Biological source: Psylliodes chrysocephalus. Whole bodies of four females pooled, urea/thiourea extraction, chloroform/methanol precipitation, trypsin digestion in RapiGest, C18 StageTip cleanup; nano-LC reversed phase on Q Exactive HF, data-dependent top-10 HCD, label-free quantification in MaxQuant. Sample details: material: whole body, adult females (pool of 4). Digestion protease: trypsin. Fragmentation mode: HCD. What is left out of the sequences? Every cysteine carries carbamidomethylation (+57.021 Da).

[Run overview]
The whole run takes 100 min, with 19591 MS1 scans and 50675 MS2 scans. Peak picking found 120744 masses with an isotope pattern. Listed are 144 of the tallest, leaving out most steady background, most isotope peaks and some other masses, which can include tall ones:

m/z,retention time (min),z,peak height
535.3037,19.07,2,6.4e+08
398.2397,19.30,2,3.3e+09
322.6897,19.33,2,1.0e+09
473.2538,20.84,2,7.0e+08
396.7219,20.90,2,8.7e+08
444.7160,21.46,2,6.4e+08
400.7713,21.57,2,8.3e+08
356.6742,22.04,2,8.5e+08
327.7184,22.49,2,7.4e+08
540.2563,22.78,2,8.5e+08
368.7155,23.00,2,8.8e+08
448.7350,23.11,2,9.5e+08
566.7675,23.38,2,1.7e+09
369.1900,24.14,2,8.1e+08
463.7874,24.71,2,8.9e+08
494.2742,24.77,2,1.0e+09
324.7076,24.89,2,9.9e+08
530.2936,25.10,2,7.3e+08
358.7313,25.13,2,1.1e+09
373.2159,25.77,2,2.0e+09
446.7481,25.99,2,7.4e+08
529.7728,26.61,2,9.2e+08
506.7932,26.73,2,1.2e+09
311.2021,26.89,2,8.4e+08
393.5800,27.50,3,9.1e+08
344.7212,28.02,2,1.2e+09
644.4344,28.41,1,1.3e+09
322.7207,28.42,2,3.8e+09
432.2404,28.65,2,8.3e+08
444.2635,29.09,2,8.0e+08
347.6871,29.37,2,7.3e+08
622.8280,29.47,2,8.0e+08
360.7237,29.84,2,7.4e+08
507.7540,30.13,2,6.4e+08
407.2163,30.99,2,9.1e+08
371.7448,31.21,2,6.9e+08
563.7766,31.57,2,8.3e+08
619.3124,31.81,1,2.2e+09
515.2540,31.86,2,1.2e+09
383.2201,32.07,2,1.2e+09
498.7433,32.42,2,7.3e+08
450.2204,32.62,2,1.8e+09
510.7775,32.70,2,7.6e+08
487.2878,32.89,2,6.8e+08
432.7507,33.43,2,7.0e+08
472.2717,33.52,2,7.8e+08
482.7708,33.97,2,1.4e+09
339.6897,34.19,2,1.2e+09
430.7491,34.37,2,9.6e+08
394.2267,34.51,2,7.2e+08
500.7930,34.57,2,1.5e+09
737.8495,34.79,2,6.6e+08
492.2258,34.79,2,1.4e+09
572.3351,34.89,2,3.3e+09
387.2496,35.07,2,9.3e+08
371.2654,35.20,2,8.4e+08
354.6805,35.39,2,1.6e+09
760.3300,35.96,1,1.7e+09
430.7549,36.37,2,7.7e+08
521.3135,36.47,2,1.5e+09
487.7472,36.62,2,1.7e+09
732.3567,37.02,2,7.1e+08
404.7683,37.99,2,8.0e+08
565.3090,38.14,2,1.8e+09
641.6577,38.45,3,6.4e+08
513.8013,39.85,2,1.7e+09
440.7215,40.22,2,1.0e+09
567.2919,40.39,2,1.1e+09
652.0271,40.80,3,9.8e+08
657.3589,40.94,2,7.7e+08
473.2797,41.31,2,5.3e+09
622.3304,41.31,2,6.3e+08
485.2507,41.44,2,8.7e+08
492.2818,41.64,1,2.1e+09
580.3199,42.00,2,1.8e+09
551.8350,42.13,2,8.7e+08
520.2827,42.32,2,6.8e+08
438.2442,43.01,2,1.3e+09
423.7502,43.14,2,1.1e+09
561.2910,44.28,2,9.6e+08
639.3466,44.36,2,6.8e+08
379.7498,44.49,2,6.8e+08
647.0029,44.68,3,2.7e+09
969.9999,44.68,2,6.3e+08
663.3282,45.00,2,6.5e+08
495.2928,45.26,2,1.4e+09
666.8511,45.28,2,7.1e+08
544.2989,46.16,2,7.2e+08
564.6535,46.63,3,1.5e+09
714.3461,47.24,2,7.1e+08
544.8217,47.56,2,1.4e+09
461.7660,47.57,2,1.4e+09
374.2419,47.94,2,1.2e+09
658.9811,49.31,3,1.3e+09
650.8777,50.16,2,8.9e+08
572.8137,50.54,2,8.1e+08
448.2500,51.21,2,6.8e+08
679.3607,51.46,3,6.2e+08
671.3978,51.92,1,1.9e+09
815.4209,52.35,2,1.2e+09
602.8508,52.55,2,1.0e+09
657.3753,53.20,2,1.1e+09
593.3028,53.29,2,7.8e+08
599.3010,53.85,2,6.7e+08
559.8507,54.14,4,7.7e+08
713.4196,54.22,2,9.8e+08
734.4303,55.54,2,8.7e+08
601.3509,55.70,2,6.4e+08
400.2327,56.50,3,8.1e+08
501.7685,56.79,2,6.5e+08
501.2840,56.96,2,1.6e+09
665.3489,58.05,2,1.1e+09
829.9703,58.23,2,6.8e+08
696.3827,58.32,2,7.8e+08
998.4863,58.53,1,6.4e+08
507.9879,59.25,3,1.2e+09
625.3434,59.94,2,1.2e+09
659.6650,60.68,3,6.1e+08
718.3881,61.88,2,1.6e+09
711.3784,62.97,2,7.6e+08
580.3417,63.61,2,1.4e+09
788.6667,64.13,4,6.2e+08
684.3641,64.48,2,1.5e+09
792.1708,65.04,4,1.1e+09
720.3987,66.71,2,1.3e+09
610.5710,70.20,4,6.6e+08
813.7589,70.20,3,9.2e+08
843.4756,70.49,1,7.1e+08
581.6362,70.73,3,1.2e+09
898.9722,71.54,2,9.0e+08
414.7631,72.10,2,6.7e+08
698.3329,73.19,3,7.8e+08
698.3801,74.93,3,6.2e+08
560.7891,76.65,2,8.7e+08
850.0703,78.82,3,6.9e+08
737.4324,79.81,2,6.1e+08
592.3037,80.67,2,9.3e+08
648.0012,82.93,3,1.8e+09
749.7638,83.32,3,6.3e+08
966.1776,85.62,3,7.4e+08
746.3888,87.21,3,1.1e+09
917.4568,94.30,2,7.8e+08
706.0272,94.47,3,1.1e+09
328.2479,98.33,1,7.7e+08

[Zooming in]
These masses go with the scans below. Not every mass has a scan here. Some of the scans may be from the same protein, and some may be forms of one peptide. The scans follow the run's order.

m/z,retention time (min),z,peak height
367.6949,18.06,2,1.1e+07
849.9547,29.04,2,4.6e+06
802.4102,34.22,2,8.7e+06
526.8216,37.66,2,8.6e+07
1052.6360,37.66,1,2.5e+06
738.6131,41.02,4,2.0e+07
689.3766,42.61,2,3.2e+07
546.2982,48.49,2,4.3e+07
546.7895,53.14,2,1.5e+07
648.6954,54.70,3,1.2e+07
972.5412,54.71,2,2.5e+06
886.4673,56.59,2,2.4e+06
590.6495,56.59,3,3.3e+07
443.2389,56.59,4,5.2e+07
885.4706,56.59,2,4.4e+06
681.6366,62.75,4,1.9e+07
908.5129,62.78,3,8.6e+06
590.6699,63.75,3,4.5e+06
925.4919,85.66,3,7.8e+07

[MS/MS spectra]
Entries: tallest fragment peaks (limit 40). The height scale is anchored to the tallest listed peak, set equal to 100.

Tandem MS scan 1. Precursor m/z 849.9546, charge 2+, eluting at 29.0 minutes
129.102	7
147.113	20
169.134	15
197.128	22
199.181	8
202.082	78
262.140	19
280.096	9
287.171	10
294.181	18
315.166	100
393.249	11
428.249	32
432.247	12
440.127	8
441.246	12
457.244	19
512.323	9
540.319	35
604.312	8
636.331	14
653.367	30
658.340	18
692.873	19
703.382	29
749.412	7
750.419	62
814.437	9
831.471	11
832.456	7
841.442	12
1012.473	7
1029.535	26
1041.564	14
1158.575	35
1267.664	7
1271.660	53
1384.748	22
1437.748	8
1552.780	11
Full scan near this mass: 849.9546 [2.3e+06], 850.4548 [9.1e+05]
Fragment matches: 147.113 y1 +K, 262.140 y2 +D, 432.247 y4 +GL, 658.340 y6 +PE, 814.437 y7 +R, 1029.535 y9 +SQ, 1158.575 y10 +E, 1271.660 y11 +L, 636.331 y11(2+), 1384.748 y12 +I, 692.873 y12(2+), 749.412 y13(2+) +I, 202.082 b2 +SN, 315.166 b3 +I, 428.249 b4 +I, 1041.564 b9, 1267.664 b11 +PE, 1437.748 b13 +GL, 1552.780 b14 +D, 129.102 y1-H2O, 287.171 a3, 841.442 precursor-NH3(2+)
Proposed peptide: SNIILESQRPEGLDK
Assignment confidence: 99%
Competing matches: none
Protein: Titin (PSYICH_LOCUS13344, A0A9P0D1M7)

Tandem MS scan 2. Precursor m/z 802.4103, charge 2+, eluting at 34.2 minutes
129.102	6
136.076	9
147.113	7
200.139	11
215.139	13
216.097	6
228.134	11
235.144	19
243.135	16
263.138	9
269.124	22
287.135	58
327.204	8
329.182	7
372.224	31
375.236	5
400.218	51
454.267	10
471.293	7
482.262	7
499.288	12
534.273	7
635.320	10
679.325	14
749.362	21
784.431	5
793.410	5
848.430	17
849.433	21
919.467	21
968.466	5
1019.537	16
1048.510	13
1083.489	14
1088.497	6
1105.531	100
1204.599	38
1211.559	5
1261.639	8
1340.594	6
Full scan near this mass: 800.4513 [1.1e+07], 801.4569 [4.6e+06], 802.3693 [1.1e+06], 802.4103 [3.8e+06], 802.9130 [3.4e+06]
Fragment matches: 147.113 y1 +K, 534.273 y4 +CNI, 635.320 y5 +T, 749.362 y6 +N, 848.430 y7 +V, 919.467 y8 +A, 1048.510 y9 +E, 1105.531 y10 +G, 1204.599 y11 +V, 287.135 b3 +ATN, 400.218 b4 +L, 499.288 b5 +V, 129.102 y1-H2O, 1088.497 y10-NH3, 269.124 b3-H2O, 482.262 b5-NH3, 372.224 a4, 471.293 a5, 793.410 precursor-H2O(2+), 200.139 internal NL-CO, 216.097 internal TN, 228.134 internal NL, 327.204 internal NLV, 329.182 internal TNL
Proposed peptide: ATNLVGEAVNTCNIK
Assignment confidence: 99%
Competing matches: none
Protein: Titin (PSYICH_LOCUS13344, A0A9P0D1M7)

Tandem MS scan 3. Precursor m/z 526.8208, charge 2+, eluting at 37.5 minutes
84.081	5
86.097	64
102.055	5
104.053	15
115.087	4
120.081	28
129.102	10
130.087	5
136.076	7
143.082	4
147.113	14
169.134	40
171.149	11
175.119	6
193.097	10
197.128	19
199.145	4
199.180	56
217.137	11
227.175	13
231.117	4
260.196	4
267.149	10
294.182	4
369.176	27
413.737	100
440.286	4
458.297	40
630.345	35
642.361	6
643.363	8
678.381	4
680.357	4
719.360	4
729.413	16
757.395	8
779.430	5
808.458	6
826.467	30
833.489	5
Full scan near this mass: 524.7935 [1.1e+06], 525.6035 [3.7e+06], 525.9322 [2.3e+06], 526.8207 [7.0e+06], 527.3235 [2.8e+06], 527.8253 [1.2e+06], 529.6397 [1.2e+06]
Fragment matches: 147.113 y1 +K, 260.196 y2 +L, 458.297 y4 +PT, 630.345 y6 +GD, 729.413 y7 +V, 826.467 y8 +P, 413.737 y8(2+), 227.175 b2 +LI, 129.102 y1-H2O, 130.087 y1-NH3, 440.286 y4-H2O, 808.458 y8-H2O, 199.180 a2, 169.134 internal PV-CO, 197.128 internal PV, 369.176 internal PVGD, 84.081 immonium K-NH3, 86.097 immonium L/I
Proposed peptide: LIPVGDPTLK
Assignment confidence: 99%
Competing matches: none
Protein: Titin (PSYICH_LOCUS13344, A0A9P0D1M7)

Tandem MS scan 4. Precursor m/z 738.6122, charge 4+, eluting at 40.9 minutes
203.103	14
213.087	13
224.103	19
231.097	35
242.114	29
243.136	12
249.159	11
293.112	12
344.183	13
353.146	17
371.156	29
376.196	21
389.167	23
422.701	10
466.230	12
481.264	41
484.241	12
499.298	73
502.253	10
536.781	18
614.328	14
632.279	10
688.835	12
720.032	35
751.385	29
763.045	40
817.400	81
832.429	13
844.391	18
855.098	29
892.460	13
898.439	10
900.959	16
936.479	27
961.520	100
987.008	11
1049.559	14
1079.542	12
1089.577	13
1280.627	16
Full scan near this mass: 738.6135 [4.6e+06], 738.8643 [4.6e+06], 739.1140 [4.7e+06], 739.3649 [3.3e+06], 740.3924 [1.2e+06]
Fragment matches: 499.298 y4, 614.328 y5 +D, 751.385 y6 +H, 376.196 y6(2+), 961.520 y8 +PI, 481.264 y8(2+), 1089.577 y9 +Q, 832.429 y14(2+), 900.959 y15(2+) +H, 936.479 y16(2+) +A, 987.008 y17(2+) +T, 1079.542 y19(2+) +GQ, 720.032 y19(3+), 763.045 y20(3+) +E, 817.400 y21(3+) +Y, 855.098 y22(3+) +I, 389.167 b4, 502.253 b5 +I, 536.781 y9-NH3(2+), 242.114 b3-H2O, 371.156 b4-H2O, 484.241 b5-H2O, 203.103 internal TT, 213.087 internal DP, 231.097 internal TE, 243.136 internal EI, 293.112 internal YE, 344.183 internal TEI
Proposed peptide: GTTEIYEGQTAHFEAQVQPIHDPNLR
Assignment confidence: 99%
Competing matches: none
Protein: Titin (PSYICH_LOCUS13344, A0A9P0D1M7)

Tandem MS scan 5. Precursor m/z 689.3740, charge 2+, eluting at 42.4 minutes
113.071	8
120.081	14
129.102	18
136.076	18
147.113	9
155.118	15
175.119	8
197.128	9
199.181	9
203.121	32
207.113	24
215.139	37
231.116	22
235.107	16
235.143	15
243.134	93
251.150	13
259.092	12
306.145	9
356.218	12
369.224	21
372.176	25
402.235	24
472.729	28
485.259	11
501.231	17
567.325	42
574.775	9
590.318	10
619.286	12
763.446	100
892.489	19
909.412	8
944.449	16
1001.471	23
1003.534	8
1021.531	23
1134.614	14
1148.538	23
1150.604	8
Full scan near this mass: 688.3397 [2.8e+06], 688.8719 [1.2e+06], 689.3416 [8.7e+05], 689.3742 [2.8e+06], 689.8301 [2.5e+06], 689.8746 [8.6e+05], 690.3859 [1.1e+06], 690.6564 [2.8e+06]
Fragment matches: 175.119 y1 +R, 369.224 y3 +PP, 567.325 y5 +PT, 763.446 y7 +PV, 892.489 y8 +E, 1021.531 y9 +E, 1134.614 y10 +I, 243.134 b2 +LE, 356.218 b3 +I, 485.259 b4 +E, 215.139 a2, 197.128 internal PV, 259.092 internal EE, 372.176 internal EIE
Proposed peptide: LEIEEPVPTPPR at M+1
Assignment confidence: 99%
Competing matches: none
Protein: Titin (PSYICH_LOCUS13344, A0A9P0D1M7)

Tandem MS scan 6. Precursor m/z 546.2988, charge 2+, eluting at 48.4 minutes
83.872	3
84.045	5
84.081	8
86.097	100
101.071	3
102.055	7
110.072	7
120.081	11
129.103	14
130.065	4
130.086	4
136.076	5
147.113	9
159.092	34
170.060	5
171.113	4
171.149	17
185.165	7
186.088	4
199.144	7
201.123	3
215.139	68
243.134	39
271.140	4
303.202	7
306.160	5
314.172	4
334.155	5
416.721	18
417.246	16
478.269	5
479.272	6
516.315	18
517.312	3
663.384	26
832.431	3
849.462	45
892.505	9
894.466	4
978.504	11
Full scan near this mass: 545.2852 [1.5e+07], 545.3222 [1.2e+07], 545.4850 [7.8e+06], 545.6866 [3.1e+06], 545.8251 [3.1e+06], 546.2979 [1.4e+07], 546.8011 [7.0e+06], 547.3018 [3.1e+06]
Fragment matches: 147.113 y1 +K, 303.202 y3 +GV, 417.246 y4 +N, 516.315 y5 +V, 663.384 y6 +F, 849.462 y7 +W, 978.504 y8 +E, 243.134 b2 +IE, 129.103 y1-H2O, 130.086 y1-NH3, 832.431 y7-NH3, 416.721 y7-NH3(2+), 215.139 a2, 271.140 internal VNG, 306.160 internal WF-CO, 334.155 internal WF, 84.045 immonium E-H2O, 84.081 immonium K-NH3, 86.097 immonium L/I, 102.055 immonium E, 120.081 immonium F, 159.092 immonium W
Proposed peptide: IEWFVNGVK
Assignment confidence: 99%
Competing matches: none
Protein: Titin (PSYICH_LOCUS13344, A0A9P0D1M7)

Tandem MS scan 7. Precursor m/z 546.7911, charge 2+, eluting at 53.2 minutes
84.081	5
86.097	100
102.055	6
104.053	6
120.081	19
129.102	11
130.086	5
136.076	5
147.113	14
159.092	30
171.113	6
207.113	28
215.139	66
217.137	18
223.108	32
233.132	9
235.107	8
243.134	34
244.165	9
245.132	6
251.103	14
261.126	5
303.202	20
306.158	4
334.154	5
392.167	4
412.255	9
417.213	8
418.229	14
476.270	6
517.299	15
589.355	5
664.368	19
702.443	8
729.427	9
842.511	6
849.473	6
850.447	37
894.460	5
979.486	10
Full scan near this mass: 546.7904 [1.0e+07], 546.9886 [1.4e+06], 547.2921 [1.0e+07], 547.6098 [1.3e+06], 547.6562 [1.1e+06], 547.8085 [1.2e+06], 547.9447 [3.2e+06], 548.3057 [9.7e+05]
Compared with scan 6, the neutral mass is about 0.98 Da heavier. Shared peaks include that scan's b2, y1 and y3. Moved by the same mass: scan 6's y4 to 418.229, y5 to 517.299, y6 to 664.368, y7 to 850.447, y8 to 979.486.
Fragment matches: 147.113 y1 +K, 303.202 y3 +GV, 418.229 y4 +N[Deamidated], 517.299 y5 +V, 664.368 y6 +F, 850.447 y7 +W, 979.486 y8 +E, 243.134 b2 +IE, 129.102 y1-H2O, 130.086 y1-NH3, 417.213 y7-NH3(2+), 215.139 a2, 306.158 internal WF-CO, 334.154 internal WF, 84.081 immonium K-NH3, 86.097 immonium L/I, 102.055 immonium E, 120.081 immonium F, 159.092 immonium W
Proposed peptide: IEWFVN[Deamidated]GVK
Assignment confidence: 99%
Competing matches: none
Protein: Titin (PSYICH_LOCUS13344, A0A9P0D1M7)

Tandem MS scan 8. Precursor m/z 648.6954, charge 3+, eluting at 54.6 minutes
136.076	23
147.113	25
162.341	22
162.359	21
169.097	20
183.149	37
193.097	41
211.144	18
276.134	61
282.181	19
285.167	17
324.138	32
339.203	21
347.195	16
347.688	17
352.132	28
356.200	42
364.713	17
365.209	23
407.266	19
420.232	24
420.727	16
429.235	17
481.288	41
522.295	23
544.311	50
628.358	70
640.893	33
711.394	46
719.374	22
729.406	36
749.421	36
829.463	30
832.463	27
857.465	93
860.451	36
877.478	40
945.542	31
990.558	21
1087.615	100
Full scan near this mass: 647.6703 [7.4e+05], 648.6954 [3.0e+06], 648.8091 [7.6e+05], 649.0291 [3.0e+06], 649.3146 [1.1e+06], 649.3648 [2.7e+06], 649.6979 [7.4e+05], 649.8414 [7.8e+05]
Fragment matches: 147.113 y1 +K, 407.266 y3 +FI, 522.295 y4 +D, 749.421 y6 +NI, 877.478 y7 +Q, 990.558 y8 +L, 1087.615 y9 +P, 544.311 y9(2+), 285.167 b2 +QR, 481.288 b4 +PV, 628.358 b5 +F, 729.406 b6 +T, 365.209 b6(2+), 857.465 b7 +Q, 429.235 b7(2+), 860.451 y7-NH3, 711.394 b6-H2O, 356.200 b6-H2O(2+), 420.232 b7-H2O(2+), 420.727 b7-NH3(2+), 829.463 a7, 183.149 internal PL-CO, 211.144 internal PL, 339.203 internal QPL
Proposed peptide: QRPVFTQPLQNIDFIK
Assignment confidence: 98%
Competing matches: none
Protein: Titin (PSYICH_LOCUS13344, A0A9P0D1M7)

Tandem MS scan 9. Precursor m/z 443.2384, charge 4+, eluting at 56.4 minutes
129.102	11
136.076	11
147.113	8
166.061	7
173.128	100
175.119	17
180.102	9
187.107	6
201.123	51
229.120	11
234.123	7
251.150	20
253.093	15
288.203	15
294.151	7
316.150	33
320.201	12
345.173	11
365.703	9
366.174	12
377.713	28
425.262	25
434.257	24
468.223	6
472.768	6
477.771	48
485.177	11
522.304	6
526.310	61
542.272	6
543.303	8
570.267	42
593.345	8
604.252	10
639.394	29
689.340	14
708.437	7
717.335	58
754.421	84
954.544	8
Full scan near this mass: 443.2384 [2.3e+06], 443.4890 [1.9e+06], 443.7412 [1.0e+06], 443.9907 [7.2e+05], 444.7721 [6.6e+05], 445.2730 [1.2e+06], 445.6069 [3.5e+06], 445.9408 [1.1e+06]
Fragment matches: 175.119 y1 +R, 288.203 y2 +I, 425.262 y3 +H, 526.310 y4 +T, 639.394 y5 +I, 320.201 y5(2+), 754.421 y6 +D, 377.713 y6(2+), 434.257 y7(2+) +L, 954.544 y8 +S, 477.771 y8(2+), 251.150 b2 +IH, 366.174 b3 +D, 570.267 b5 +FG, 717.335 b6 +F, 542.272 a5, 689.340 a6, 173.128 internal SL-CO, 187.107 internal VS, 201.123 internal SL, 229.120 internal LD, 253.093 internal HD, 316.150 internal SLD
Proposed peptide: IHDFGFVSLDITHIR
Assignment confidence: 99%
Competing matches: none
Protein: Titin (PSYICH_LOCUS13344, A0A9P0D1M7)

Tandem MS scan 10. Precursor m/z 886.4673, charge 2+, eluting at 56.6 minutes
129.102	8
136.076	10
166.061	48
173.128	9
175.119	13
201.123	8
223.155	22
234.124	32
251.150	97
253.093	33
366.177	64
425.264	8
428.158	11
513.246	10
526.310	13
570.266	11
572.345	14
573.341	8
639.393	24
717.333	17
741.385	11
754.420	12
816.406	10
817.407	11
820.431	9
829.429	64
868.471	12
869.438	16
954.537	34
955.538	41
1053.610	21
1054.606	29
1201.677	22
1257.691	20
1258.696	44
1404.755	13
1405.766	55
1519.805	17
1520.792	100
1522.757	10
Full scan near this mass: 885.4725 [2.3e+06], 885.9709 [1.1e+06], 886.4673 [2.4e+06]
Fragment matches: 175.119 y1 +R, 425.264 y3 +HI, 526.310 y4 +T, 639.393 y5 +I, 754.420 y6 +D, 954.537 y8 +SL, 1053.610 y9 +V, 1257.691 y11 +GF, 1404.755 y12 +F, 251.150 b2 +IH, 366.177 b3 +D, 513.246 b4 +F, 570.266 b5 +G, 717.333 b6 +F, 816.406 b7 +V, 223.155 a2, 173.128 internal SL-CO, 201.123 internal SL, 253.093 internal HD, 817.407 b7 13C, 955.538 y8 13C, 1054.606 y9 13C, 1258.696 y11 13C, 1405.766 y12 13C
Proposed peptide: IHDFGFVSLDITHIR at M+2
Assignment confidence: 90%
Competing matches: none
Protein: Titin (PSYICH_LOCUS13344, A0A9P0D1M7)

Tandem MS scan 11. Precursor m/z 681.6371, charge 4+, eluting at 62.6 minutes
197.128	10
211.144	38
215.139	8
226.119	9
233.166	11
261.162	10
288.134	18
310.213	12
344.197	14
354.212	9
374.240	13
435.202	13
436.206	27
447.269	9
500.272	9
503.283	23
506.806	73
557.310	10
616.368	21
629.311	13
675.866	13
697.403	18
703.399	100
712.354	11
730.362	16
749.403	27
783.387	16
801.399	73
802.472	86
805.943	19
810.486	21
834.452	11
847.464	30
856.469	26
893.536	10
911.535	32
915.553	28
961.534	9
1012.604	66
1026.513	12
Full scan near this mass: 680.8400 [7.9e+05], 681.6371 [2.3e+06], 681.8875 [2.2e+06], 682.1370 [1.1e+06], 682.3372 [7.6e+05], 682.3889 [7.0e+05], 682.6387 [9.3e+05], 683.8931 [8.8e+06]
Fragment matches: 374.240 y3 +NLK, 503.283 y4 +E, 616.368 y5 +L, 703.399 y6 +S, 802.472 y7 +V, 915.553 y8 +L, 1012.604 y9 +P, 506.806 y9(2+), 500.272 b4, 629.311 b5 +E, 730.362 b6 +T, 801.399 b7 +A, 1026.513 b9 +PQ, 675.866 b12(2+) +KPV, 749.403 b13(2+) +F, 805.943 b14(2+) +L, 856.469 b15(2+) +T, 961.534 b17(2+) +PL, 712.354 b6-H2O, 783.387 b7-H2O, 847.464 b15-H2O(2+), 197.128 internal PV, 211.144 internal PL, 215.139 internal LT, 226.119 internal PQ, 233.166 internal FL-CO, 261.162 internal FL, 310.213 internal PLV, 344.197 internal PVF, 354.212 internal PQK, 697.403 internal PQKPVF
Proposed peptide: KEEIETAPQKPVFLTPLVSLENLK
Assignment confidence: 99%
Competing matches: none
Protein: Titin (PSYICH_LOCUS13344, A0A9P0D1M7)

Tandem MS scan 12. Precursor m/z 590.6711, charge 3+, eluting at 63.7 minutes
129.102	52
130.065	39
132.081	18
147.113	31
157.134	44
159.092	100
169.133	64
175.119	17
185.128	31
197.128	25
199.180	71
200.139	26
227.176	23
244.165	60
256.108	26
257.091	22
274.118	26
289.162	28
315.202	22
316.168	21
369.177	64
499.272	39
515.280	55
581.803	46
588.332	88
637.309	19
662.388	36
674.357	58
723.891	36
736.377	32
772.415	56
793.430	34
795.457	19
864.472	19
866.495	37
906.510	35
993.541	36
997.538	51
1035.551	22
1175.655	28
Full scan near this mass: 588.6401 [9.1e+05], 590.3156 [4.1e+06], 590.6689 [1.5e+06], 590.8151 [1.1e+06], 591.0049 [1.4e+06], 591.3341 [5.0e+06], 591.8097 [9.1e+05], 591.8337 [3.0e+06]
Compared with scan 3, this peptide measures about 717.36 Da heavier. Shared peaks include that scan's b2. Shifted by that mass, divided by the ion's charge: scan 3's y1 to 864.472 (y6 here), y4 to 1175.655 (y9 here), y8(2+) to 772.415 (y13(2+) here).
Fragment matches: 175.119 y1 +R, 637.309 y4 +EWF, 736.377 y5 +V, 864.472 y6 +K, 1175.655 y9 +PTL, 588.332 y9(2+), 674.357 y11(2+) +GD, 723.891 y12(2+) +V, 772.415 y13(2+) +P, 515.280 y13(3+), 227.176 b2 +LI, 199.180 a2, 369.177 internal PVGD, 159.092 immonium W
Proposed peptide: LIPVGDPTLKVEWFR
Assignment confidence: 99%
Competing matches: none
Protein: Titin (PSYICH_LOCUS13344, A0A9P0D1M7)
Further peaks fit a co-eluting peptide: WSLMALYAPK (2+), giving 147.113 y1, 244.165 y2, 274.118 b2, 315.202 y3, 662.388 y6, 793.430 y7, 906.510 y8, 993.541 y9

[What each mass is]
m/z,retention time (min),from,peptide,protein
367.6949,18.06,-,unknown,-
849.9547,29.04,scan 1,SNIILESQRPEGLDK,Titin (A0A9P0D1M7)
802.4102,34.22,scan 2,ATNLVGEAVNTCNIK,Titin (A0A9P0D1M7)
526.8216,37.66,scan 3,LIPVGDPTLK,Titin (A0A9P0D1M7)
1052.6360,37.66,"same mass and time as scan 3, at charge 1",LIPVGDPTLK,Titin (A0A9P0D1M7)
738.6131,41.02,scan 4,GTTEIYEGQTAHFEAQVQPIHDPNLR,Titin (A0A9P0D1M7)
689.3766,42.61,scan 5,LEIEEPVPTPPR at M+1,Titin (A0A9P0D1M7)
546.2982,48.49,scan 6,IEWFVNGVK,Titin (A0A9P0D1M7)
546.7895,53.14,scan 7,IEWFVN[Deamidated]GVK,Titin (A0A9P0D1M7)
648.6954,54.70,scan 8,QRPVFTQPLQNIDFIK,Titin (A0A9P0D1M7)
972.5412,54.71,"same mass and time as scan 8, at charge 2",QRPVFTQPLQNIDFIK,Titin (A0A9P0D1M7)
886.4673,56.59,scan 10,IHDFGFVSLDITHIR at M+2,Titin (A0A9P0D1M7)
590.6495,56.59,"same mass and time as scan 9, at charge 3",IHDFGFVSLDITHIR,Titin (A0A9P0D1M7)
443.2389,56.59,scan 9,IHDFGFVSLDITHIR,Titin (A0A9P0D1M7)
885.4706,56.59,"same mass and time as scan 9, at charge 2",IHDFGFVSLDITHIR,Titin (A0A9P0D1M7)
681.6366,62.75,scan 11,KEEIETAPQKPVFLTPLVSLENLK,Titin (A0A9P0D1M7)
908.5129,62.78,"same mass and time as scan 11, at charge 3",KEEIETAPQKPVFLTPLVSLENLK,Titin (A0A9P0D1M7)
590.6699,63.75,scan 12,LIPVGDPTLKVEWFR,Titin (A0A9P0D1M7)
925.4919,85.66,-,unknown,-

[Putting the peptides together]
- Scans 1, 2, 3, 4, 5, 6, 7, 8, 9, 10, 11 and 12: 10 peptides of Titin (PSYICH_LOCUS13344, A0A9P0D1M7). These scans cover residues 2060-2083, 2104-2112, 2147-2161, 2193-2204, 2211-2236, 2299-2313, 2335-2350, 2361-2375 and 2389-2403 of its 4818 residues.